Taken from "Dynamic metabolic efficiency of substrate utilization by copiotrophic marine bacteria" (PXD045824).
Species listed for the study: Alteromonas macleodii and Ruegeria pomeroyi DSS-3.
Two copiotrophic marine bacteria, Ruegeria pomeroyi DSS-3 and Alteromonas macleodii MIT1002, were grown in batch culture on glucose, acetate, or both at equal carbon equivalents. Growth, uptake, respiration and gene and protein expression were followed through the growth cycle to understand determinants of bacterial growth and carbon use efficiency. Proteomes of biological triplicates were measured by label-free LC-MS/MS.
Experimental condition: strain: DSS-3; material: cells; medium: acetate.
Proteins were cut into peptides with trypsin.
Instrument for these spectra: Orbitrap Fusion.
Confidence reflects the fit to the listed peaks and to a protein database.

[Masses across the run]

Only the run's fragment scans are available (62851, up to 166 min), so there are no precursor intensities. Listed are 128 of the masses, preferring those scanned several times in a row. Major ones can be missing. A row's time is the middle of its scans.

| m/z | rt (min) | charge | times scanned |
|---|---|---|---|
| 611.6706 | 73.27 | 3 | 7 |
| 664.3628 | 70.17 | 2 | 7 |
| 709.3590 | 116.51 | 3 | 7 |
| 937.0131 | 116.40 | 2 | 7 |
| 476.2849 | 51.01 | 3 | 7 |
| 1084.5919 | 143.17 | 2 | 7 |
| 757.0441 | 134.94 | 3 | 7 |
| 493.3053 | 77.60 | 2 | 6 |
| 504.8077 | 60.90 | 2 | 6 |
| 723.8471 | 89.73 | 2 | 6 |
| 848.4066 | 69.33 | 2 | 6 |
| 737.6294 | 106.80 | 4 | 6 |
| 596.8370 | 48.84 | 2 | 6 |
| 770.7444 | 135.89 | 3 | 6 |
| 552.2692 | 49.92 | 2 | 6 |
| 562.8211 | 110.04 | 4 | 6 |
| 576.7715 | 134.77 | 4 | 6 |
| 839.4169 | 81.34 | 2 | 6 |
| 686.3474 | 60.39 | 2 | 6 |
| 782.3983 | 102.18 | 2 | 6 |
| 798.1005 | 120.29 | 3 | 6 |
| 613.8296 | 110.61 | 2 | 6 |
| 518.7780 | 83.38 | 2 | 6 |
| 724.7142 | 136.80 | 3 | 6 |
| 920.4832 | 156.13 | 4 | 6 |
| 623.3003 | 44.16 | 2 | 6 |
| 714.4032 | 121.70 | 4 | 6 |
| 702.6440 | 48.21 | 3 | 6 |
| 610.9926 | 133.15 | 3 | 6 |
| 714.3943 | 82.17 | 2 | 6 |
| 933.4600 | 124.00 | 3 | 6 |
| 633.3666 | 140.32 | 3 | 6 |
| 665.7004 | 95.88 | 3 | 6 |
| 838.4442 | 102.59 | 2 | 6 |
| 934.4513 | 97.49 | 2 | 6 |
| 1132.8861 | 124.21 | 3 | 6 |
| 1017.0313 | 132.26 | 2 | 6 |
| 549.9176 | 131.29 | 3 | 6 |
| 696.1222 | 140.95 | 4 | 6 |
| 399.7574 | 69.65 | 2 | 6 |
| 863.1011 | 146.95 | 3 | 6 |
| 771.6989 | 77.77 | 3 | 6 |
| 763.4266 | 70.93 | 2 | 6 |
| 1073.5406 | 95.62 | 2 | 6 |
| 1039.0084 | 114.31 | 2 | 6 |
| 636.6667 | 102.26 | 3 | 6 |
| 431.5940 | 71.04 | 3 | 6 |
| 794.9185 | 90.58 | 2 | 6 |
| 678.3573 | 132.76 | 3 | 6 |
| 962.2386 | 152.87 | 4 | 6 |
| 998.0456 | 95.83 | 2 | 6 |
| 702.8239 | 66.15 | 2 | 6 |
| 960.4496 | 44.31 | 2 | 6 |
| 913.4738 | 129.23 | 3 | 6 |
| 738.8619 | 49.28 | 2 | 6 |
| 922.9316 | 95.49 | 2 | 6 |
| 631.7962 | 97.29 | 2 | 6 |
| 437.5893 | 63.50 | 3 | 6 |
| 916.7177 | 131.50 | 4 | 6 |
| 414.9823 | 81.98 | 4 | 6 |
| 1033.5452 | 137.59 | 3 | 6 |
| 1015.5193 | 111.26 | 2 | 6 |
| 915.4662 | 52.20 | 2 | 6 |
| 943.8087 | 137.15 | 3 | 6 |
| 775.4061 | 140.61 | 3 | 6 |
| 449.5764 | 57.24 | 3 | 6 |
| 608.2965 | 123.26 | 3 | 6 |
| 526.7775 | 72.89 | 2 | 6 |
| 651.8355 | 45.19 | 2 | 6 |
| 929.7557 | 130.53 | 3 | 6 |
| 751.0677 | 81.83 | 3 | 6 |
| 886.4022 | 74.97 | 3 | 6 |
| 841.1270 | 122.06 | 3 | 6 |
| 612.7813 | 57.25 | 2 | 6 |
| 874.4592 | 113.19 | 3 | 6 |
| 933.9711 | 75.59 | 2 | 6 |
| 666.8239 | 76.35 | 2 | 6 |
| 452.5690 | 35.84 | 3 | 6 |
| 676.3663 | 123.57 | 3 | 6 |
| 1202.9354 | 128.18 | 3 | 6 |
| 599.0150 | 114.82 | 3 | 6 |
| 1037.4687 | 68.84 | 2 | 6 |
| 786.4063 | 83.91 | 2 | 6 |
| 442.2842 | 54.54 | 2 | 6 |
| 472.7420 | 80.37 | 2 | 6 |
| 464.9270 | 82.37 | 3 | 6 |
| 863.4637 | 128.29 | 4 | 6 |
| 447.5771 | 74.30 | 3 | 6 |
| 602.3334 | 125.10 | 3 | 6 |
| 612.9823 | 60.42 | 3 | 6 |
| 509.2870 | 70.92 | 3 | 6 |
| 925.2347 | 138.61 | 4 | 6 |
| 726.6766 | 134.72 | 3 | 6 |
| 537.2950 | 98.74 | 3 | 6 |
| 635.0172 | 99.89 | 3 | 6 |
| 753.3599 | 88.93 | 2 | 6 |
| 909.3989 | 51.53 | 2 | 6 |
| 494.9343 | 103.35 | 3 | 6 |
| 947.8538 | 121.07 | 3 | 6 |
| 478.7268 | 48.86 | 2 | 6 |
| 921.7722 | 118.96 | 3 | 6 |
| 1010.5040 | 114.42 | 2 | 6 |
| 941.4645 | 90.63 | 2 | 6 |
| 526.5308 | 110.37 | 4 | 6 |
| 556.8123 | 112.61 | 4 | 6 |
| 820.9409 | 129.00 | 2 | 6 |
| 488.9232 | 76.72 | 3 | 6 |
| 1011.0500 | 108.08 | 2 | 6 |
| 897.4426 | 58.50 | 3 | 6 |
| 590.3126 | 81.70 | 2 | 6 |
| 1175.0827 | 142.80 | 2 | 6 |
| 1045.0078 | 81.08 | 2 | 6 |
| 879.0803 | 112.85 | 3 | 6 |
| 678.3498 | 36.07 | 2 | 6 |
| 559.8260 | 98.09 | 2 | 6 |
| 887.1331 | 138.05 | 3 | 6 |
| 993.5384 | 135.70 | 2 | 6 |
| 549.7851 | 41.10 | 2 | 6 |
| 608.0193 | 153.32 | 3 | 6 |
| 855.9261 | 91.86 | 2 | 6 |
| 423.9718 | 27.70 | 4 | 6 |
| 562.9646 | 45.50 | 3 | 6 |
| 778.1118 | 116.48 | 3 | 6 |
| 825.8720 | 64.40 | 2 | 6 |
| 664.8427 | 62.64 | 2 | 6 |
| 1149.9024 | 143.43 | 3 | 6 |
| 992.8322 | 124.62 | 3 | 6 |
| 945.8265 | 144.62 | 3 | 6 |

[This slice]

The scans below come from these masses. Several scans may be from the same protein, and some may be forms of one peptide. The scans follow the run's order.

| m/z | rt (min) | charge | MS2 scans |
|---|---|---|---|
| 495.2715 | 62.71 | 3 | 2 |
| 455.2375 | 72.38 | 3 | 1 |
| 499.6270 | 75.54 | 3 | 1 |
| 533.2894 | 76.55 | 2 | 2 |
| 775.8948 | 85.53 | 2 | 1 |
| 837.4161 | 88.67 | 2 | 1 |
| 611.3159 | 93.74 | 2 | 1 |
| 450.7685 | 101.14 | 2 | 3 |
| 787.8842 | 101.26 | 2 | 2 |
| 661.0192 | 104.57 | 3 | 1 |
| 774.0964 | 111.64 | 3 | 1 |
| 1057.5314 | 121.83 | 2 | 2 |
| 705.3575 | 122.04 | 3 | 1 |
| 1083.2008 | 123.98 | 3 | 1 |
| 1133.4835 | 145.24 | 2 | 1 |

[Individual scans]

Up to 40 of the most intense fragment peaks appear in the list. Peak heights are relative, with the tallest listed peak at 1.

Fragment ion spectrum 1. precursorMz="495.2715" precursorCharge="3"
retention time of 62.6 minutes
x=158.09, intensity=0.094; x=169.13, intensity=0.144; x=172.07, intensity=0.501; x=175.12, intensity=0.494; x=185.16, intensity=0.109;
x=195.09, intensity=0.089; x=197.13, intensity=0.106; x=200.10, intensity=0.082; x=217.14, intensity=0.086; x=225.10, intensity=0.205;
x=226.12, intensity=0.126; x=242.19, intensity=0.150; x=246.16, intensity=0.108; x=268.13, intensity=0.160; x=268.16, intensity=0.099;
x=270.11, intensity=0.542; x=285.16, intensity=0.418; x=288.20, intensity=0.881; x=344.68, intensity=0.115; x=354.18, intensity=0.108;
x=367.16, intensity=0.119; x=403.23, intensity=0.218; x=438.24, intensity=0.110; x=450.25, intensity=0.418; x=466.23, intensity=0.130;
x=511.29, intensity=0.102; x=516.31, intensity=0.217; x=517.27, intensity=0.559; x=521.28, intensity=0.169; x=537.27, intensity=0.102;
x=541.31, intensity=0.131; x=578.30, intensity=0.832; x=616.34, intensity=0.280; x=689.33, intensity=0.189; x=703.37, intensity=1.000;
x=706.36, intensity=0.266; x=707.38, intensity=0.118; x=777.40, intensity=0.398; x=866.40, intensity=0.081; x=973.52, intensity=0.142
Candidate: LKPGDPVAQGAGFAR (very high)
Source protein: M23/M37 peptidase/aminotransferase, class III (SPO0791, Q5LVB1)
Peaks accounted for:
x=158.09, intensity=0.094, id=y1-NH3; x=169.13, intensity=0.144, id=?; x=172.07, intensity=0.501, id=?; x=175.12, intensity=0.494, id=y1; x=185.16, intensity=0.109, id=?;
x=195.09, intensity=0.089, id=?; x=197.13, intensity=0.106, id=?; x=200.10, intensity=0.082, id=?; x=217.14, intensity=0.086, id=?; x=225.10, intensity=0.205, id=?;
x=226.12, intensity=0.126, id=?; x=242.19, intensity=0.150, id=b2; x=246.16, intensity=0.108, id=y2; x=268.13, intensity=0.160, id=?; x=268.16, intensity=0.099, id=internal PVA;
x=270.11, intensity=0.542, id=internal PGD; x=285.16, intensity=0.418, id=?; x=288.20, intensity=0.881, id=?; x=344.68, intensity=0.115, id=?; x=354.18, intensity=0.108, id=?;
x=367.16, intensity=0.119, id=internal PGDP; x=403.23, intensity=0.218, id=?; x=438.24, intensity=0.110, id=?; x=450.25, intensity=0.418, id=y4; x=466.23, intensity=0.130, id=internal PGDPV;
x=511.29, intensity=0.102, id=b5; x=516.31, intensity=0.217, id=?; x=517.27, intensity=0.559, id=?; x=521.28, intensity=0.169, id=y5; x=537.27, intensity=0.102, id=internal PGDPVA;
x=541.31, intensity=0.131, id=?; x=578.30, intensity=0.832, id=y6; x=616.34, intensity=0.280, id=?; x=689.33, intensity=0.189, id=y7-NH3; x=703.37, intensity=1.000, id=?;
x=706.36, intensity=0.266, id=y7; x=707.38, intensity=0.118, id=?; x=777.40, intensity=0.398, id=y8; x=866.40, intensity=0.081, id=?; x=973.52, intensity=0.142, id=y10

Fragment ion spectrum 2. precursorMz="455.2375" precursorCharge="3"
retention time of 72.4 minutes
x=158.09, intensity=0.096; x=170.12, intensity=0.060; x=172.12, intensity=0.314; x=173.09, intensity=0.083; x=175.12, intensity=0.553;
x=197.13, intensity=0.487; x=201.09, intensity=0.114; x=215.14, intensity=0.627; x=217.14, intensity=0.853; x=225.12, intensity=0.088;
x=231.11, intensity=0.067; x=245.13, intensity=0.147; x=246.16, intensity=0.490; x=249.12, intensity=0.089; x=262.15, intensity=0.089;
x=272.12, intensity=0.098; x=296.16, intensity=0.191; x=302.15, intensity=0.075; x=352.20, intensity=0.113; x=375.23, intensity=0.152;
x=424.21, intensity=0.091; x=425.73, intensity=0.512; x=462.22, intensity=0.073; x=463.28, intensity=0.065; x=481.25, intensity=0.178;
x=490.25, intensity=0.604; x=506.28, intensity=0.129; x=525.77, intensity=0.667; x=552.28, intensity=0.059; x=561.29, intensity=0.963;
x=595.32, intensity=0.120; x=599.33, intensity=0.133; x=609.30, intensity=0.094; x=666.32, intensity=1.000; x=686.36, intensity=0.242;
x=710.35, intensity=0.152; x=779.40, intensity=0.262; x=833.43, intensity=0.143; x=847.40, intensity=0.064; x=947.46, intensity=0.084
Candidate: EIAAEFSGLRDR (very high)
Source protein: M23/M37 peptidase/aminotransferase, class III (SPO0791, Q5LVB1)
Peaks accounted for:
x=158.09, intensity=0.096, id=y1-NH3; x=170.12, intensity=0.060, id=?; x=172.12, intensity=0.314, id=?; x=173.09, intensity=0.083, id=internal AE-CO; x=175.12, intensity=0.553, id=y1;
x=197.13, intensity=0.487, id=?; x=201.09, intensity=0.114, id=internal AE; x=215.14, intensity=0.627, id=a2; x=217.14, intensity=0.853, id=?; x=225.12, intensity=0.088, id=b2-H2O;
x=231.11, intensity=0.067, id=?; x=245.13, intensity=0.147, id=?; x=246.16, intensity=0.490, id=?; x=249.12, intensity=0.089, id=?; x=262.15, intensity=0.089, id=?;
x=272.12, intensity=0.098, id=internal AAE; x=296.16, intensity=0.191, id=b3-H2O; x=302.15, intensity=0.075, id=?; x=352.20, intensity=0.113, id=y6++; x=375.23, intensity=0.152, id=?;
x=424.21, intensity=0.091, id=?; x=425.73, intensity=0.512, id=y7++; x=462.22, intensity=0.073, id=?; x=463.28, intensity=0.065, id=?; x=481.25, intensity=0.178, id=y8-H2O++;
x=490.25, intensity=0.604, id=y8++; x=506.28, intensity=0.129, id=?; x=525.77, intensity=0.667, id=y9++; x=552.28, intensity=0.059, id=y10-H2O++; x=561.29, intensity=0.963, id=y10++;
x=595.32, intensity=0.120, id=?; x=599.33, intensity=0.133, id=y5-NH3; x=609.30, intensity=0.094, id=?; x=666.32, intensity=1.000, id=?; x=686.36, intensity=0.242, id=y6-NH3;
x=710.35, intensity=0.152, id=?; x=779.40, intensity=0.262, id=?; x=833.43, intensity=0.143, id=y7-NH3; x=847.40, intensity=0.064, id=?; x=947.46, intensity=0.084, id=?

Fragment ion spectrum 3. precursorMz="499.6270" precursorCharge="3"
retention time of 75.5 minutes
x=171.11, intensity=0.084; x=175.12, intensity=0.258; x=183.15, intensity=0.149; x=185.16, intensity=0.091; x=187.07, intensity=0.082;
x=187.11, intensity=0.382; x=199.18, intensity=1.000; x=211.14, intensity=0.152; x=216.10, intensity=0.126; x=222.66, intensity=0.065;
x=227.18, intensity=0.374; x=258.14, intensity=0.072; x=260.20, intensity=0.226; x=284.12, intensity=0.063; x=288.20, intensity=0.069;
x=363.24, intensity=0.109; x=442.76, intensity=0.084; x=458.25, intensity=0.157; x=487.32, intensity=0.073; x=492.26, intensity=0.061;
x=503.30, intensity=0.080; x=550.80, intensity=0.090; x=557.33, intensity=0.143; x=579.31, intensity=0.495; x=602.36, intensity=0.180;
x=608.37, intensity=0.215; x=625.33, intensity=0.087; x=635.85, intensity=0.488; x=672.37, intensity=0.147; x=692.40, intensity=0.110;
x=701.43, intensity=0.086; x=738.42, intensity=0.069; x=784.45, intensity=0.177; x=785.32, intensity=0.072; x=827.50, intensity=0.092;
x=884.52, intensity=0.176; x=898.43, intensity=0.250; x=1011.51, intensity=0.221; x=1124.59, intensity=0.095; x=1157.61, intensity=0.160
Candidate: ILIGSEGPKDNILK (very high)
Source protein: M23/M37 peptidase/aminotransferase, class III (SPO0791, Q5LVB1)
Peaks accounted for:
x=171.11, intensity=0.084, id=internal IG; x=175.12, intensity=0.258, id=?; x=183.15, intensity=0.149, id=?; x=185.16, intensity=0.091, id=?; x=187.07, intensity=0.082, id=internal EG;
x=187.11, intensity=0.382, id=?; x=199.18, intensity=1.000, id=a2; x=211.14, intensity=0.152, id=?; x=216.10, intensity=0.126, id=?; x=222.66, intensity=0.065, id=?;
x=227.18, intensity=0.374, id=b2; x=258.14, intensity=0.072, id=internal IGS; x=260.20, intensity=0.226, id=y2; x=284.12, intensity=0.063, id=internal EGP; x=288.20, intensity=0.069, id=?;
x=363.24, intensity=0.109, id=?; x=442.76, intensity=0.084, id=y8++; x=458.25, intensity=0.157, id=?; x=487.32, intensity=0.073, id=y4; x=492.26, intensity=0.061, id=?;
x=503.30, intensity=0.080, id=?; x=550.80, intensity=0.090, id=y10++; x=557.33, intensity=0.143, id=?; x=579.31, intensity=0.495, id=y11++; x=602.36, intensity=0.180, id=y5;
x=608.37, intensity=0.215, id=?; x=625.33, intensity=0.087, id=?; x=635.85, intensity=0.488, id=y12++; x=672.37, intensity=0.147, id=?; x=692.40, intensity=0.110, id=y13++;
x=701.43, intensity=0.086, id=?; x=738.42, intensity=0.069, id=?; x=784.45, intensity=0.177, id=?; x=785.32, intensity=0.072, id=?; x=827.50, intensity=0.092, id=y7;
x=884.52, intensity=0.176, id=y8; x=898.43, intensity=0.250, id=?; x=1011.51, intensity=0.221, id=?; x=1124.59, intensity=0.095, id=b11; x=1157.61, intensity=0.160, id=y11

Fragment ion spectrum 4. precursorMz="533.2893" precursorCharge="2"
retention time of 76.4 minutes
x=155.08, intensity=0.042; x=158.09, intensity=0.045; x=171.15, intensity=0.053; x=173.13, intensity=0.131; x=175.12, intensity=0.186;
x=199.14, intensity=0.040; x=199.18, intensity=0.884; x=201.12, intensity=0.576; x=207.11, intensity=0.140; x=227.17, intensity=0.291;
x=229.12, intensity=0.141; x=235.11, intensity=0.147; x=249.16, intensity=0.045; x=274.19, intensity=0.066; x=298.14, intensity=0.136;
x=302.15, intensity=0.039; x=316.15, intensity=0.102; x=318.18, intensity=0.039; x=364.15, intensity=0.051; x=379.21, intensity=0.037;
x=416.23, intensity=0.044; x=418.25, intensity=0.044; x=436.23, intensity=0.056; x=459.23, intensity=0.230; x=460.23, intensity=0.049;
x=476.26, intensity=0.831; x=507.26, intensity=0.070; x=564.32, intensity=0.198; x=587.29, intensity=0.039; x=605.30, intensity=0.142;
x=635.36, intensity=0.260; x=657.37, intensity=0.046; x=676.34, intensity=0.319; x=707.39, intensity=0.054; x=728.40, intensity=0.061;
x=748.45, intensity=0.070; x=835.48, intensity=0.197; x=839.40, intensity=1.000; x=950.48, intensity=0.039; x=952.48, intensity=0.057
Candidate: LIYAEPGFR (very high)
Source protein: M23/M37 peptidase/aminotransferase, class III (SPO0791, Q5LVB1)
Peaks accounted for:
x=155.08, intensity=0.042, id=internal PG; x=158.09, intensity=0.045, id=y1-NH3; x=171.15, intensity=0.053, id=?; x=173.13, intensity=0.131, id=?; x=175.12, intensity=0.186, id=y1;
x=199.14, intensity=0.040, id=?; x=199.18, intensity=0.884, id=a2; x=201.12, intensity=0.576, id=?; x=207.11, intensity=0.140, id=internal YA-CO; x=227.17, intensity=0.291, id=b2;
x=229.12, intensity=0.141, id=?; x=235.11, intensity=0.147, id=internal YA; x=249.16, intensity=0.045, id=?; x=274.19, intensity=0.066, id=?; x=298.14, intensity=0.136, id=internal AEP;
x=302.15, intensity=0.039, id=internal PGF; x=316.15, intensity=0.102, id=?; x=318.18, intensity=0.039, id=?; x=364.15, intensity=0.051, id=internal YAE; x=379.21, intensity=0.037, id=y3;
x=416.23, intensity=0.044, id=?; x=418.25, intensity=0.044, id=?; x=436.23, intensity=0.056, id=?; x=459.23, intensity=0.230, id=y4-NH3; x=460.23, intensity=0.049, id=?;
x=476.26, intensity=0.831, id=y4; x=507.26, intensity=0.070, id=?; x=564.32, intensity=0.198, id=?; x=587.29, intensity=0.039, id=y5-H2O; x=605.30, intensity=0.142, id=y5;
x=635.36, intensity=0.260, id=?; x=657.37, intensity=0.046, id=?; x=676.34, intensity=0.319, id=y6; x=707.39, intensity=0.054, id=?; x=728.40, intensity=0.061, id=?;
x=748.45, intensity=0.070, id=?; x=835.48, intensity=0.197, id=?; x=839.40, intensity=1.000, id=y7; x=950.48, intensity=0.039, id=?; x=952.48, intensity=0.057, id=y8
Probable co-eluting peptide: DISLAGFGRK/2 at m/z 532.30, with b2 = 229.12 | b3 = 316.15 | y5 = 564.32 | y6 = 635.36 | y7 = 748.45 | y8 = 835.48

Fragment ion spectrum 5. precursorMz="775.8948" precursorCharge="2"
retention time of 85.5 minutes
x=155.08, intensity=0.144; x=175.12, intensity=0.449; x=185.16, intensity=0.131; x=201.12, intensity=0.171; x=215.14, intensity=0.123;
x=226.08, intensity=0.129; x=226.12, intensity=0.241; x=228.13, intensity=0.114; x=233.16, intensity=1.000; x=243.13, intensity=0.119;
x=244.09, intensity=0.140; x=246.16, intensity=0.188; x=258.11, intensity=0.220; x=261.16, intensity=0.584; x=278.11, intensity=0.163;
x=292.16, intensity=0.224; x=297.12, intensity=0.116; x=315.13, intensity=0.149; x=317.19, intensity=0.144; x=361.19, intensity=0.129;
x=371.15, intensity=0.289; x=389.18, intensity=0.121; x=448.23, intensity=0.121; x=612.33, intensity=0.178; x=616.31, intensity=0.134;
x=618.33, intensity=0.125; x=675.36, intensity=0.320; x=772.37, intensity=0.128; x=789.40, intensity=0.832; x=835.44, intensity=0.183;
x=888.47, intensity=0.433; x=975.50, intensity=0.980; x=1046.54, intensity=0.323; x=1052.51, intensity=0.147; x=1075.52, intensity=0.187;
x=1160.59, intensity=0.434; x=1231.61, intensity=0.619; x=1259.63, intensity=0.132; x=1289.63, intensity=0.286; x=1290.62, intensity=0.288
Candidate: FLENASVNGGLMAAR picked at isotope +1 (very high)
Source protein: M23/M37 peptidase/aminotransferase, class III (SPO0791, Q5LVB1)
Peaks accounted for:
x=155.08, intensity=0.144, id=?; x=175.12, intensity=0.449, id=y1; x=185.16, intensity=0.131, id=?; x=201.12, intensity=0.171, id=?; x=215.14, intensity=0.123, id=internal LE-CO;
x=226.08, intensity=0.129, id=internal EN-H2O; x=226.12, intensity=0.241, id=?; x=228.13, intensity=0.114, id=internal GGL; x=233.16, intensity=1.000, id=a2; x=243.13, intensity=0.119, id=internal LE;
x=244.09, intensity=0.140, id=internal EN; x=246.16, intensity=0.188, id=y2; x=258.11, intensity=0.220, id=?; x=261.16, intensity=0.584, id=b2; x=278.11, intensity=0.163, id=?;
x=292.16, intensity=0.224, id=?; x=297.12, intensity=0.116, id=internal ENA-H2O; x=315.13, intensity=0.149, id=internal ENA; x=317.19, intensity=0.144, id=y3; x=361.19, intensity=0.129, id=?;
x=371.15, intensity=0.289, id=?; x=389.18, intensity=0.121, id=?; x=448.23, intensity=0.121, id=y4; x=612.33, intensity=0.178, id=?; x=616.31, intensity=0.134, id=?;
x=618.33, intensity=0.125, id=y6; x=675.36, intensity=0.320, id=y7; x=772.37, intensity=0.128, id=y8-NH3; x=789.40, intensity=0.832, id=y8; x=835.44, intensity=0.183, id=?;
x=888.47, intensity=0.433, id=y9; x=975.50, intensity=0.980, id=y10; x=1046.54, intensity=0.323, id=y11; x=1052.51, intensity=0.147, id=?; x=1075.52, intensity=0.187, id=?;
x=1160.59, intensity=0.434, id=y12; x=1231.61, intensity=0.619, id=?; x=1259.63, intensity=0.132, id=?; x=1289.63, intensity=0.286, id=y13; x=1290.62, intensity=0.288, id=y13 13C

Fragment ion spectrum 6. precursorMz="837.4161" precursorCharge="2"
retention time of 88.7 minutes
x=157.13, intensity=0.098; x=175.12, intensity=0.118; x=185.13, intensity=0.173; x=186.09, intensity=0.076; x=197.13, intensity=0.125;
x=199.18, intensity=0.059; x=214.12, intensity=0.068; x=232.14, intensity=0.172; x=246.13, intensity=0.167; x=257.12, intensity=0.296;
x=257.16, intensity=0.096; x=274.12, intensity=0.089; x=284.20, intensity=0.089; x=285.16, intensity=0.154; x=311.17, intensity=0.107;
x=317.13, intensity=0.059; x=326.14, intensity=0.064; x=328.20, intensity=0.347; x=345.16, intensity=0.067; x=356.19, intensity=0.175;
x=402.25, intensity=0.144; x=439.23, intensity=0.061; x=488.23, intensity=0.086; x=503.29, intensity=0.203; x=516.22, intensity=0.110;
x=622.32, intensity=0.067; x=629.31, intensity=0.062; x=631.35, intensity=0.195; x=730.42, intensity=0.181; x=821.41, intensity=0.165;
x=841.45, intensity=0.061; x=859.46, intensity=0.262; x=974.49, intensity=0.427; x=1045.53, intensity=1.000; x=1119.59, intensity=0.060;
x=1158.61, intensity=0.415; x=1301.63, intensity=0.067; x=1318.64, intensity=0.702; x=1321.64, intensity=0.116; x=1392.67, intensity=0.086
Candidate: AAGGVC(cam)IADEVQTGLGR (very high)
Source protein: M23/M37 peptidase/aminotransferase, class III (SPO0791, Q5LVB1)
Peaks accounted for:
x=157.13, intensity=0.098, id=internal IA-CO; x=175.12, intensity=0.118, id=y1; x=185.13, intensity=0.173, id=internal IA; x=186.09, intensity=0.076, id=internal AGG; x=197.13, intensity=0.125, id=?;
x=199.18, intensity=0.059, id=?; x=214.12, intensity=0.068, id=internal GGV; x=232.14, intensity=0.172, id=y2; x=246.13, intensity=0.167, id=?; x=257.12, intensity=0.296, id=b4;
x=257.16, intensity=0.096, id=?; x=274.12, intensity=0.089, id=?; x=284.20, intensity=0.089, id=?; x=285.16, intensity=0.154, id=internal AGGV; x=311.17, intensity=0.107, id=?;
x=317.13, intensity=0.059, id=internal GVC(cam); x=326.14, intensity=0.064, id=?; x=328.20, intensity=0.347, id=y3-NH3; x=345.16, intensity=0.067, id=internal C(cam)IA; x=356.19, intensity=0.175, id=b5;
x=402.25, intensity=0.144, id=y4; x=439.23, intensity=0.061, id=?; x=488.23, intensity=0.086, id=a6; x=503.29, intensity=0.203, id=y5; x=516.22, intensity=0.110, id=b6;
x=622.32, intensity=0.067, id=?; x=629.31, intensity=0.062, id=b7; x=631.35, intensity=0.195, id=y6; x=730.42, intensity=0.181, id=y7; x=821.41, intensity=0.165, id=?;
x=841.45, intensity=0.061, id=y8-H2O; x=859.46, intensity=0.262, id=y8; x=974.49, intensity=0.427, id=y9; x=1045.53, intensity=1.000, id=y10; x=1119.59, intensity=0.060, id=?;
x=1158.61, intensity=0.415, id=y11; x=1301.63, intensity=0.067, id=?; x=1318.64, intensity=0.702, id=y12; x=1321.64, intensity=0.116, id=?; x=1392.67, intensity=0.086, id=?

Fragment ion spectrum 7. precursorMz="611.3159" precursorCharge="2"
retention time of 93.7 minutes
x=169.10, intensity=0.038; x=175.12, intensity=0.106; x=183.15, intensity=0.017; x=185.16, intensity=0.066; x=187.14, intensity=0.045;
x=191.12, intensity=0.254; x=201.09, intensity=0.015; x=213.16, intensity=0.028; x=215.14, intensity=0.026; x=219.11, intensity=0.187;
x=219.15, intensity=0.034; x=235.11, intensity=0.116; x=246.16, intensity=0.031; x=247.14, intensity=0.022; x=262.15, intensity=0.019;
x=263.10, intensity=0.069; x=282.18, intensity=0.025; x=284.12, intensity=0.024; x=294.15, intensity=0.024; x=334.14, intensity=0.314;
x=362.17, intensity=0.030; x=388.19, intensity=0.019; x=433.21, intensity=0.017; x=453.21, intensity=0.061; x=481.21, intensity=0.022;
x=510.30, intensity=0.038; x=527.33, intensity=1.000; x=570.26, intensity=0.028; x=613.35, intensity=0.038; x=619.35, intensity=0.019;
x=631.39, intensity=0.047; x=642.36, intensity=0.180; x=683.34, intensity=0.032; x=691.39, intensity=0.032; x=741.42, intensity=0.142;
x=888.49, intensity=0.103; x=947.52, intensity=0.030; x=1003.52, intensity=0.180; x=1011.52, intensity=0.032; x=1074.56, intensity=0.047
Candidate: FADFVDPAIAR (very high)
Source protein: M23/M37 peptidase/aminotransferase, class III (SPO0791, Q5LVB1)
Peaks accounted for:
x=169.10, intensity=0.038, id=internal PA; x=175.12, intensity=0.106, id=y1; x=183.15, intensity=0.017, id=?; x=185.16, intensity=0.066, id=?; x=187.14, intensity=0.045, id=?;
x=191.12, intensity=0.254, id=a2; x=201.09, intensity=0.015, id=?; x=213.16, intensity=0.028, id=?; x=215.14, intensity=0.026, id=?; x=219.11, intensity=0.187, id=b2;
x=219.15, intensity=0.034, id=?; x=235.11, intensity=0.116, id=internal DF-CO; x=246.16, intensity=0.031, id=y2; x=247.14, intensity=0.022, id=internal FV; x=262.15, intensity=0.019, id=?;
x=263.10, intensity=0.069, id=internal DF; x=282.18, intensity=0.025, id=internal PAI; x=284.12, intensity=0.024, id=internal DPA; x=294.15, intensity=0.024, id=?; x=334.14, intensity=0.314, id=b3;
x=362.17, intensity=0.030, id=internal DFV; x=388.19, intensity=0.019, id=?; x=433.21, intensity=0.017, id=internal ADFV; x=453.21, intensity=0.061, id=a4; x=481.21, intensity=0.022, id=b4;
x=510.30, intensity=0.038, id=y5-NH3; x=527.33, intensity=1.000, id=y5; x=570.26, intensity=0.028, id=?; x=613.35, intensity=0.038, id=?; x=619.35, intensity=0.019, id=?;
x=631.39, intensity=0.047, id=?; x=642.36, intensity=0.180, id=y6; x=683.34, intensity=0.032, id=?; x=691.39, intensity=0.032, id=?; x=741.42, intensity=0.142, id=y7;
x=888.49, intensity=0.103, id=y8; x=947.52, intensity=0.030, id=?; x=1003.52, intensity=0.180, id=y9; x=1011.52, intensity=0.032, id=?; x=1074.56, intensity=0.047, id=y10

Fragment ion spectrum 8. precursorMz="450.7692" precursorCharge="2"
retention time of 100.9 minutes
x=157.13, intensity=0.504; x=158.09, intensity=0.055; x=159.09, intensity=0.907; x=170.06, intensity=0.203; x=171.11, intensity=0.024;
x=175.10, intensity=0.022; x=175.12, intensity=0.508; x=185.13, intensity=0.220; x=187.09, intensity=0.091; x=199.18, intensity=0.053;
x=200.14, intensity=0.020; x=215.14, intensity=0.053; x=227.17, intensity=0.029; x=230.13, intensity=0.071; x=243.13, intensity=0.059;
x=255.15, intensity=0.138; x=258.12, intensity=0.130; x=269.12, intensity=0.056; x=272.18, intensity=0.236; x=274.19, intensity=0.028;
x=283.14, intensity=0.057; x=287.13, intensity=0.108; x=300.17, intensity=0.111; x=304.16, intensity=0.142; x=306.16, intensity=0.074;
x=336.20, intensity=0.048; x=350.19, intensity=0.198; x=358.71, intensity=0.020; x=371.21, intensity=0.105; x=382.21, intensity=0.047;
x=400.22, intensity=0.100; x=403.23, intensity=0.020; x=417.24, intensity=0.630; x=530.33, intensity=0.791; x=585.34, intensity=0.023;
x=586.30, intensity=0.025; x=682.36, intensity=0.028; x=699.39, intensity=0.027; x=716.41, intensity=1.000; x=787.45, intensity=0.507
Candidate: LAWLLER (very high)
Source protein: M23/M37 peptidase/aminotransferase, class III (SPO0791, Q5LVB1)
Peaks accounted for:
x=157.13, intensity=0.504, id=a2; x=158.09, intensity=0.055, id=y1-NH3; x=159.09, intensity=0.907, id=Imm-W; x=170.06, intensity=0.203, id=?; x=171.11, intensity=0.024, id=?;
x=175.10, intensity=0.022, id=?; x=175.12, intensity=0.508, id=y1; x=185.13, intensity=0.220, id=b2; x=187.09, intensity=0.091, id=?; x=199.18, intensity=0.053, id=internal LL-CO;
x=200.14, intensity=0.020, id=?; x=215.14, intensity=0.053, id=internal LE-CO; x=227.17, intensity=0.029, id=internal LL; x=230.13, intensity=0.071, id=internal AW-CO; x=243.13, intensity=0.059, id=internal LE;
x=255.15, intensity=0.138, id=?; x=258.12, intensity=0.130, id=internal AW; x=269.12, intensity=0.056, id=?; x=272.18, intensity=0.236, id=internal WL-CO; x=274.19, intensity=0.028, id=?;
x=283.14, intensity=0.057, id=?; x=287.13, intensity=0.108, id=y2-NH3; x=300.17, intensity=0.111, id=internal WL; x=304.16, intensity=0.142, id=y2; x=306.16, intensity=0.074, id=?;
x=336.20, intensity=0.048, id=?; x=350.19, intensity=0.198, id=y5-NH3++; x=358.71, intensity=0.020, id=y5++; x=371.21, intensity=0.105, id=b3; x=382.21, intensity=0.047, id=?;
x=400.22, intensity=0.100, id=y3-NH3; x=403.23, intensity=0.020, id=?; x=417.24, intensity=0.630, id=y3; x=530.33, intensity=0.791, id=y4; x=585.34, intensity=0.023, id=?;
x=586.30, intensity=0.025, id=?; x=682.36, intensity=0.028, id=?; x=699.39, intensity=0.027, id=?; x=716.41, intensity=1.000, id=y5; x=787.45, intensity=0.507, id=y6

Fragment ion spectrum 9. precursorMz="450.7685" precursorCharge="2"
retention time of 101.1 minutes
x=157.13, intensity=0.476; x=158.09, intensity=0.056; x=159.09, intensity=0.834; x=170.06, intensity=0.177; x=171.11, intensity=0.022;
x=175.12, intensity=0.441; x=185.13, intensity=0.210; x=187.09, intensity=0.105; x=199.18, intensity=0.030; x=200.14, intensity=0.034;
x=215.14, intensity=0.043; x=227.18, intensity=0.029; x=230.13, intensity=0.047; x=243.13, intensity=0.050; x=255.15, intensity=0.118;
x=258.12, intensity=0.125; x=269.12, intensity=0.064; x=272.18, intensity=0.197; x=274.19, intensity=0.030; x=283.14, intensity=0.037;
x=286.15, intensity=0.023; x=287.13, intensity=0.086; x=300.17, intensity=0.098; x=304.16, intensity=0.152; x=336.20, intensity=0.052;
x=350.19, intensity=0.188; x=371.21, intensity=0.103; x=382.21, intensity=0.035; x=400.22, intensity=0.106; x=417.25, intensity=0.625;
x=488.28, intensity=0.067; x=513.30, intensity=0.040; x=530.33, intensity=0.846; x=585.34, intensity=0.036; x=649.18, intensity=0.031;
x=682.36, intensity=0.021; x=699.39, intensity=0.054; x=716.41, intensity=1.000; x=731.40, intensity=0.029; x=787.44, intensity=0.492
Same precursor as scan 8 and at about the same time. The peaks in common include scan 8's b2, b3, y1, y2, y3, y4, y5 and y6.
Candidate: LAWLLER (very high)
Source protein: M23/M37 peptidase/aminotransferase, class III (SPO0791, Q5LVB1)
Peaks accounted for:
x=157.13, intensity=0.476, id=a2; x=158.09, intensity=0.056, id=y1-NH3; x=159.09, intensity=0.834, id=Imm-W; x=170.06, intensity=0.177, id=?; x=171.11, intensity=0.022, id=?;
x=175.12, intensity=0.441, id=y1; x=185.13, intensity=0.210, id=b2; x=187.09, intensity=0.105, id=?; x=199.18, intensity=0.030, id=internal LL-CO; x=200.14, intensity=0.034, id=?;
x=215.14, intensity=0.043, id=internal LE-CO; x=227.18, intensity=0.029, id=internal LL; x=230.13, intensity=0.047, id=internal AW-CO; x=243.13, intensity=0.050, id=internal LE; x=255.15, intensity=0.118, id=?;
x=258.12, intensity=0.125, id=internal AW; x=269.12, intensity=0.064, id=?; x=272.18, intensity=0.197, id=internal WL-CO; x=274.19, intensity=0.030, id=?; x=283.14, intensity=0.037, id=?;
x=286.15, intensity=0.023, id=y2-H2O; x=287.13, intensity=0.086, id=y2-NH3; x=300.17, intensity=0.098, id=internal WL; x=304.16, intensity=0.152, id=y2; x=336.20, intensity=0.052, id=?;
x=350.19, intensity=0.188, id=y5-NH3++; x=371.21, intensity=0.103, id=b3; x=382.21, intensity=0.035, id=?; x=400.22, intensity=0.106, id=y3-NH3; x=417.25, intensity=0.625, id=y3;
x=488.28, intensity=0.067, id=?; x=513.30, intensity=0.040, id=y4-NH3; x=530.33, intensity=0.846, id=y4; x=585.34, intensity=0.036, id=?; x=649.18, intensity=0.031, id=?;
x=682.36, intensity=0.021, id=?; x=699.39, intensity=0.054, id=y5-NH3; x=716.41, intensity=1.000, id=y5; x=731.40, intensity=0.029, id=?; x=787.44, intensity=0.492, id=y6

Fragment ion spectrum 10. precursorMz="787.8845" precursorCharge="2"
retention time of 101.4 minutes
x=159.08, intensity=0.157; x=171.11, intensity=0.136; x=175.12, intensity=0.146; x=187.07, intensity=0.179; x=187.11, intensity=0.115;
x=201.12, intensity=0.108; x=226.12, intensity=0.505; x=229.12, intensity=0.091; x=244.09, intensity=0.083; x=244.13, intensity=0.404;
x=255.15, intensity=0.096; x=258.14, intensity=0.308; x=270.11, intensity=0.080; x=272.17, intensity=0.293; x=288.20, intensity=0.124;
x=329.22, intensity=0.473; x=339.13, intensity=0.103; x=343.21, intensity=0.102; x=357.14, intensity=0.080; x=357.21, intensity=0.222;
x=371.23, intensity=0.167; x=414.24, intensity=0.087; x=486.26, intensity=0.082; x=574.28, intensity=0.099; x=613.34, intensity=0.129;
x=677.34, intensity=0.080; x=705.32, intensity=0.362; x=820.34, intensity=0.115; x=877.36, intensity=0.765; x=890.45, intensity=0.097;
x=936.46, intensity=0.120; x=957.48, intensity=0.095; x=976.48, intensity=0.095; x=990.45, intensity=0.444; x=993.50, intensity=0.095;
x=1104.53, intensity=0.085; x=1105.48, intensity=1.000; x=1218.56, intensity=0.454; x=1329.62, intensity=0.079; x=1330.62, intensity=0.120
Candidate: VSGLIDLGDMC(cam)AAPR (very high)
Source protein: M23/M37 peptidase/aminotransferase, class III (SPO0791, Q5LVB1)
Peaks accounted for:
x=159.08, intensity=0.157, id=?; x=171.11, intensity=0.136, id=internal GL; x=175.12, intensity=0.146, id=y1; x=187.07, intensity=0.179, id=?; x=187.11, intensity=0.115, id=b2;
x=201.12, intensity=0.108, id=internal ID-CO; x=226.12, intensity=0.505, id=b3-H2O; x=229.12, intensity=0.091, id=internal ID; x=244.09, intensity=0.083, id=?; x=244.13, intensity=0.404, id=b3;
x=255.15, intensity=0.096, id=y2-NH3; x=258.14, intensity=0.308, id=internal SGL; x=270.11, intensity=0.080, id=?; x=272.17, intensity=0.293, id=y2; x=288.20, intensity=0.124, id=?;
x=329.22, intensity=0.473, id=a4; x=339.13, intensity=0.103, id=?; x=343.21, intensity=0.102, id=y3; x=357.14, intensity=0.080, id=?; x=357.21, intensity=0.222, id=b4;
x=371.23, intensity=0.167, id=internal SGLI; x=414.24, intensity=0.087, id=y4; x=486.26, intensity=0.082, id=?; x=574.28, intensity=0.099, id=y5; x=613.34, intensity=0.129, id=?;
x=677.34, intensity=0.080, id=?; x=705.32, intensity=0.362, id=y6; x=820.34, intensity=0.115, id=y7; x=877.36, intensity=0.765, id=y8; x=890.45, intensity=0.097, id=?;
x=936.46, intensity=0.120, id=?; x=957.48, intensity=0.095, id=?; x=976.48, intensity=0.095, id=?; x=990.45, intensity=0.444, id=y9; x=993.50, intensity=0.095, id=?;
x=1104.53, intensity=0.085, id=?; x=1105.48, intensity=1.000, id=y10; x=1218.56, intensity=0.454, id=y11; x=1329.62, intensity=0.079, id=?; x=1330.62, intensity=0.120, id=?

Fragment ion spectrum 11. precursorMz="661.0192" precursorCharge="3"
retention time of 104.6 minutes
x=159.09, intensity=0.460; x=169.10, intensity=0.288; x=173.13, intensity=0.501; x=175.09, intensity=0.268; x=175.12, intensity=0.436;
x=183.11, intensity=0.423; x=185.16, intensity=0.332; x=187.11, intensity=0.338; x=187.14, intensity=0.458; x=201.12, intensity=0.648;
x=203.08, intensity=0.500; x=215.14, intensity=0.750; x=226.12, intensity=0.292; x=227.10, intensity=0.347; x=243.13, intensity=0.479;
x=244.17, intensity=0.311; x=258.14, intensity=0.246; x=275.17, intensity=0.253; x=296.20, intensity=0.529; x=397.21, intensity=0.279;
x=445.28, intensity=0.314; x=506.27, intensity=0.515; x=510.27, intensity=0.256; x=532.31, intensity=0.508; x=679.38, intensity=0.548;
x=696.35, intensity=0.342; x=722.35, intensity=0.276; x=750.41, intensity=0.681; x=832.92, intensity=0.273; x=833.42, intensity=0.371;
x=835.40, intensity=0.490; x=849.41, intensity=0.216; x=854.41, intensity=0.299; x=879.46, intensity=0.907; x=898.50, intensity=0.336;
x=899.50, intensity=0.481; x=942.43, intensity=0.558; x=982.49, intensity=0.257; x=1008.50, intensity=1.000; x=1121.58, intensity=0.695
Candidate: none found
Seems to contain ions of: VTLEEAFSGLQK/2 at m/z 661.35, with b2 = 201.12 | y2 = 275.17 | y4 = 445.28 | y5 = 532.31 | y6 = 679.38 | y7 = 750.41 | y8 = 879.46 | y9 = 1008.50 | y10 = 1121.58

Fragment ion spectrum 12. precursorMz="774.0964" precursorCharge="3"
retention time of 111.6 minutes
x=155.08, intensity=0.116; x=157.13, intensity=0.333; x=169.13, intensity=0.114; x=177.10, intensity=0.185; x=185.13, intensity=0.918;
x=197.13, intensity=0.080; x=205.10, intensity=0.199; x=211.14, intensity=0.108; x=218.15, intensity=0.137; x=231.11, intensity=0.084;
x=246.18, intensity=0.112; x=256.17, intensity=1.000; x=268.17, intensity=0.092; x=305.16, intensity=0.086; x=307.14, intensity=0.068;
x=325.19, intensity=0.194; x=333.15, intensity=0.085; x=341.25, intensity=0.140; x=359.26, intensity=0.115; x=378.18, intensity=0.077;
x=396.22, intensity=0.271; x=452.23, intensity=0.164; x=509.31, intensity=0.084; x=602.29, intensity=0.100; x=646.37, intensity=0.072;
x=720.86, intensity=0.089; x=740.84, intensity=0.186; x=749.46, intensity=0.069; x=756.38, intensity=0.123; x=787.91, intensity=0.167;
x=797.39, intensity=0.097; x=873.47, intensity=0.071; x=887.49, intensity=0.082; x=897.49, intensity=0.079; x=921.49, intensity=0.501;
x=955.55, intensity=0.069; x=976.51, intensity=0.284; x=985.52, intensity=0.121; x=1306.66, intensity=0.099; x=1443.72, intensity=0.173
Candidate: LAALPVQAIHNDVNDYNILVK (high)
Source protein: M23/M37 peptidase/aminotransferase, class III (SPO0791, Q5LVB1)
Peaks accounted for:
x=155.08, intensity=0.116, id=?; x=157.13, intensity=0.333, id=a2; x=169.13, intensity=0.114, id=internal PV-CO; x=177.10, intensity=0.185, id=?; x=185.13, intensity=0.918, id=b2;
x=197.13, intensity=0.080, id=internal PV; x=205.10, intensity=0.199, id=?; x=211.14, intensity=0.108, id=internal LP; x=218.15, intensity=0.137, id=?; x=231.11, intensity=0.084, id=?;
x=246.18, intensity=0.112, id=y2; x=256.17, intensity=1.000, id=b3; x=268.17, intensity=0.092, id=?; x=305.16, intensity=0.086, id=?; x=307.14, intensity=0.068, id=?;
x=325.19, intensity=0.194, id=internal PVQ; x=333.15, intensity=0.085, id=?; x=341.25, intensity=0.140, id=y3-H2O; x=359.26, intensity=0.115, id=y3; x=378.18, intensity=0.077, id=?;
x=396.22, intensity=0.271, id=internal PVQA; x=452.23, intensity=0.164, id=?; x=509.31, intensity=0.084, id=internal PVQAI; x=602.29, intensity=0.100, id=?; x=646.37, intensity=0.072, id=internal PVQAIH;
x=720.86, intensity=0.089, id=?; x=740.84, intensity=0.186, id=?; x=749.46, intensity=0.069, id=y6; x=756.38, intensity=0.123, id=?; x=787.91, intensity=0.167, id=?;
x=797.39, intensity=0.097, id=?; x=873.47, intensity=0.071, id=?; x=887.49, intensity=0.082, id=?; x=897.49, intensity=0.079, id=?; x=921.49, intensity=0.501, id=?;
x=955.55, intensity=0.069, id=?; x=976.51, intensity=0.284, id=y17++; x=985.52, intensity=0.121, id=?; x=1306.66, intensity=0.099, id=y11; x=1443.72, intensity=0.173, id=y12

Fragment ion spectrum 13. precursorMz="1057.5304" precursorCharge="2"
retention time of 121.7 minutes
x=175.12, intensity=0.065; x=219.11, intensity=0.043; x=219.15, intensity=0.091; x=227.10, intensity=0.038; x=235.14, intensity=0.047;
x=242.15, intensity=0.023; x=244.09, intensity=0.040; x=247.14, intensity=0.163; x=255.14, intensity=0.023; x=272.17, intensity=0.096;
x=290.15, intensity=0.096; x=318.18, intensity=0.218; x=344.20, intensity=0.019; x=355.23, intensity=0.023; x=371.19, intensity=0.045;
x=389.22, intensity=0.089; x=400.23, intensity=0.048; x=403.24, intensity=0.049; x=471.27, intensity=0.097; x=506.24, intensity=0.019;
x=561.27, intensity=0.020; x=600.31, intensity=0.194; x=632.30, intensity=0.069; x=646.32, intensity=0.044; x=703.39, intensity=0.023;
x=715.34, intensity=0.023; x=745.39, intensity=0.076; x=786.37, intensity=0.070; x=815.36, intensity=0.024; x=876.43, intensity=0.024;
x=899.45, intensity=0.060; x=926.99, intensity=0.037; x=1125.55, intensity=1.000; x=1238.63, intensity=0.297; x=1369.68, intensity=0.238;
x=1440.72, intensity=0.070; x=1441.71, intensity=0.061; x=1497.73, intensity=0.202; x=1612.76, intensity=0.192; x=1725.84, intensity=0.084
Candidate: VFAALDGAMLPEIADEAGAPR (very high)
Source protein: M23/M37 peptidase/aminotransferase, class III (SPO0791, Q5LVB1)
Peaks accounted for:
x=175.12, intensity=0.065, id=y1; x=219.11, intensity=0.043, id=internal FA; x=219.15, intensity=0.091, id=a2; x=227.10, intensity=0.038, id=internal PE; x=235.14, intensity=0.047, id=?;
x=242.15, intensity=0.023, id=?; x=244.09, intensity=0.040, id=internal DGA; x=247.14, intensity=0.163, id=b2; x=255.14, intensity=0.023, id=y2-NH3; x=272.17, intensity=0.096, id=y2;
x=290.15, intensity=0.096, id=internal FAA; x=318.18, intensity=0.218, id=b3; x=344.20, intensity=0.019, id=?; x=355.23, intensity=0.023, id=?; x=371.19, intensity=0.045, id=internal AALD;
x=389.22, intensity=0.089, id=b4; x=400.23, intensity=0.048, id=y4; x=403.24, intensity=0.049, id=internal FAAL; x=471.27, intensity=0.097, id=y5; x=506.24, intensity=0.019, id=y10-NH3++;
x=561.27, intensity=0.020, id=?; x=600.31, intensity=0.194, id=y6; x=632.30, intensity=0.069, id=?; x=646.32, intensity=0.044, id=?; x=703.39, intensity=0.023, id=?;
x=715.34, intensity=0.023, id=y7; x=745.39, intensity=0.076, id=b8; x=786.37, intensity=0.070, id=y8; x=815.36, intensity=0.024, id=?; x=876.43, intensity=0.024, id=b9;
x=899.45, intensity=0.060, id=y9; x=926.99, intensity=0.037, id=?; x=1125.55, intensity=1.000, id=y11; x=1238.63, intensity=0.297, id=y12; x=1369.68, intensity=0.238, id=y13;
x=1440.72, intensity=0.070, id=y14; x=1441.71, intensity=0.061, id=?; x=1497.73, intensity=0.202, id=y15; x=1612.76, intensity=0.192, id=y16; x=1725.84, intensity=0.084, id=y17

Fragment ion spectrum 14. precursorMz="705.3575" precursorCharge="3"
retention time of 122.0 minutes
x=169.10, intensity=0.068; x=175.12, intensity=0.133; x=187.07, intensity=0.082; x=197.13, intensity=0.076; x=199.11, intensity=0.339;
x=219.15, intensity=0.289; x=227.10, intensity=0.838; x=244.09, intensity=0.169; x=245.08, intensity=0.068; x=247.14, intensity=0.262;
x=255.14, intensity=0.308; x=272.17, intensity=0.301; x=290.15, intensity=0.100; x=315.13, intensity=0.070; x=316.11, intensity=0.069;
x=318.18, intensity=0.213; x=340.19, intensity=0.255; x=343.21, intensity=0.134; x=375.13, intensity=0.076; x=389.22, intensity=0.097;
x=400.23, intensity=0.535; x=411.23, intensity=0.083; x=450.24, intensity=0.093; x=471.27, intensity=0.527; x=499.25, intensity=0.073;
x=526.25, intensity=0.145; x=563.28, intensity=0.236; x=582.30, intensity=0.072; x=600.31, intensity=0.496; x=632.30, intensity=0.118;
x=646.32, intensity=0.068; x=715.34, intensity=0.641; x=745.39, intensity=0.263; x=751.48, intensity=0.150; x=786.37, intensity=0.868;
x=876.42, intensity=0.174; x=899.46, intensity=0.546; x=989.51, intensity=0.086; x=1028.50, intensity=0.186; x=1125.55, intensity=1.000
Same neutral mass as scan 13, in a different charge state and at about the same time. Shared peaks include scan 13's y2, y4, y5, y6, y7, y8, y9 and y11.
Candidate: VFAALDGAMLPEIADEAGAPR (very high)
Source protein: M23/M37 peptidase/aminotransferase, class III (SPO0791, Q5LVB1)
Peaks accounted for:
x=169.10, intensity=0.068, id=internal AP; x=175.12, intensity=0.133, id=y1; x=187.07, intensity=0.082, id=internal AD; x=197.13, intensity=0.076, id=?; x=199.11, intensity=0.339, id=internal PE-CO;
x=219.15, intensity=0.289, id=a2; x=227.10, intensity=0.838, id=internal PE; x=244.09, intensity=0.169, id=internal DGA; x=245.08, intensity=0.068, id=internal DE; x=247.14, intensity=0.262, id=b2;
x=255.14, intensity=0.308, id=y2-NH3; x=272.17, intensity=0.301, id=y2; x=290.15, intensity=0.100, id=internal FAA; x=315.13, intensity=0.070, id=?; x=316.11, intensity=0.069, id=internal ADE;
x=318.18, intensity=0.213, id=b3; x=340.19, intensity=0.255, id=internal LPE; x=343.21, intensity=0.134, id=y3; x=375.13, intensity=0.076, id=internal DGAM; x=389.22, intensity=0.097, id=b4;
x=400.23, intensity=0.535, id=y4; x=411.23, intensity=0.083, id=internal PEIA; x=450.24, intensity=0.093, id=?; x=471.27, intensity=0.527, id=y5; x=499.25, intensity=0.073, id=?;
x=526.25, intensity=0.145, id=internal PEIAD; x=563.28, intensity=0.236, id=y11++; x=582.30, intensity=0.072, id=y6-H2O; x=600.31, intensity=0.496, id=y6; x=632.30, intensity=0.118, id=?;
x=646.32, intensity=0.068, id=?; x=715.34, intensity=0.641, id=y7; x=745.39, intensity=0.263, id=b8; x=751.48, intensity=0.150, id=?; x=786.37, intensity=0.868, id=y8;
x=876.42, intensity=0.174, id=b9; x=899.46, intensity=0.546, id=y9; x=989.51, intensity=0.086, id=b10; x=1028.50, intensity=0.186, id=y10; x=1125.55, intensity=1.000, id=y11

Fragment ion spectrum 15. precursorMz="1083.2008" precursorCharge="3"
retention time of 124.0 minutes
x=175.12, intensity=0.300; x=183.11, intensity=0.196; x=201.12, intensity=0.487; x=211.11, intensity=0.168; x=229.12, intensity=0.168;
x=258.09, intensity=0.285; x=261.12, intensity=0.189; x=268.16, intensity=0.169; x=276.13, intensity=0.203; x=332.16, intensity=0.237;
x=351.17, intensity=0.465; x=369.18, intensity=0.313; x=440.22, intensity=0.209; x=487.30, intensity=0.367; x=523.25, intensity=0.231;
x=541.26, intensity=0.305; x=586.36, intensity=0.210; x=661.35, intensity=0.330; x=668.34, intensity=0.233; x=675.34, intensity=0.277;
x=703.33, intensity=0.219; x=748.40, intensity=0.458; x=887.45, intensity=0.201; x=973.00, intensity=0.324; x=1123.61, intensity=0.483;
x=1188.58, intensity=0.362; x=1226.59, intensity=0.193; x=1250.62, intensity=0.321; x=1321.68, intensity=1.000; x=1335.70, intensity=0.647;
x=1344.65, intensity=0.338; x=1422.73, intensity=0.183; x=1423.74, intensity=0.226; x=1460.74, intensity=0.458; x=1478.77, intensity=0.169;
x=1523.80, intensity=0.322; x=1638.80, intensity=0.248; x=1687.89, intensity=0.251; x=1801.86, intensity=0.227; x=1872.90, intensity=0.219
Candidate: unknown
Seems to contain ions of: EVGTATPYALEELAYDTSPDGELTHVAAVAR/3 at m/z 1082.86, with y1 = 175.12 | b2 = 229.12 | y5 = 487.30 | y6 = 586.36 | y13 = 1335.70 | y14 = 1422.73 | y16 = 1638.80 | y17 = 1801.86 | y18 = 1872.90

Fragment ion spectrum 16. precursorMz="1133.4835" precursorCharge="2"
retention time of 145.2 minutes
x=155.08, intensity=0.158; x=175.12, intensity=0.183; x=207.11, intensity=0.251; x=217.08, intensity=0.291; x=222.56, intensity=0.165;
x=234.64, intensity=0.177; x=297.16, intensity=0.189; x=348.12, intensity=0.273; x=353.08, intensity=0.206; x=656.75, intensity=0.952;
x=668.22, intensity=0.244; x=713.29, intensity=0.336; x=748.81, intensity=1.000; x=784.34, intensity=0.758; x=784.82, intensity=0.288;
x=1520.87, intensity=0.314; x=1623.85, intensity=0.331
Candidate: none found

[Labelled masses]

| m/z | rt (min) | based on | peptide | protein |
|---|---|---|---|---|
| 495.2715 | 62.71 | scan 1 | LKPGDPVAQGAGFAR | M23/M37 peptidase/aminotransferase, class III (Q5LVB1) |
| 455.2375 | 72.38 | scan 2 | EIAAEFSGLRDR | M23/M37 peptidase/aminotransferase, class III (Q5LVB1) |
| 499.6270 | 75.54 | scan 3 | ILIGSEGPKDNILK | M23/M37 peptidase/aminotransferase, class III (Q5LVB1) |
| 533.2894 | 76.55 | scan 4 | LIYAEPGFR | M23/M37 peptidase/aminotransferase, class III (Q5LVB1) |
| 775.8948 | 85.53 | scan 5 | FLENASVNGGLMAAR picked at isotope +1 | M23/M37 peptidase/aminotransferase, class III (Q5LVB1) |
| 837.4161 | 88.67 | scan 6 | AAGGVC(cam)IADEVQTGLGR | M23/M37 peptidase/aminotransferase, class III (Q5LVB1) |
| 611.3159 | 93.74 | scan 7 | FADFVDPAIAR | M23/M37 peptidase/aminotransferase, class III (Q5LVB1) |
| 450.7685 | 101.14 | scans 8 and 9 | LAWLLER | M23/M37 peptidase/aminotransferase, class III (Q5LVB1) |
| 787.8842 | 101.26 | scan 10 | VSGLIDLGDMC(cam)AAPR | M23/M37 peptidase/aminotransferase, class III (Q5LVB1) |
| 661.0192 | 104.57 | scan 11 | unassigned | - |
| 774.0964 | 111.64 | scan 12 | LAALPVQAIHNDVNDYNILVK | M23/M37 peptidase/aminotransferase, class III (Q5LVB1) |
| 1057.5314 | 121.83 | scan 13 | VFAALDGAMLPEIADEAGAPR | M23/M37 peptidase/aminotransferase, class III (Q5LVB1) |
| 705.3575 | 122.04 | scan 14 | VFAALDGAMLPEIADEAGAPR | M23/M37 peptidase/aminotransferase, class III (Q5LVB1) |
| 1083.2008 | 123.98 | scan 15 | unassigned | - |
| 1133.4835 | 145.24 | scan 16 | unassigned | - |

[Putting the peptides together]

- Scans 1, 2, 3, 4, 5, 6, 7, 8, 9, 10, 12, 13 and 14: 11 peptides of M23/M37 peptidase/aminotransferase, class III (SPO0791, Q5LVB1). These scans cover residues 77-104, 175-207, 216-230, 311-325, 408-416, 493-507, 755-765, 804-820 and 958-971 of its 1018 residues.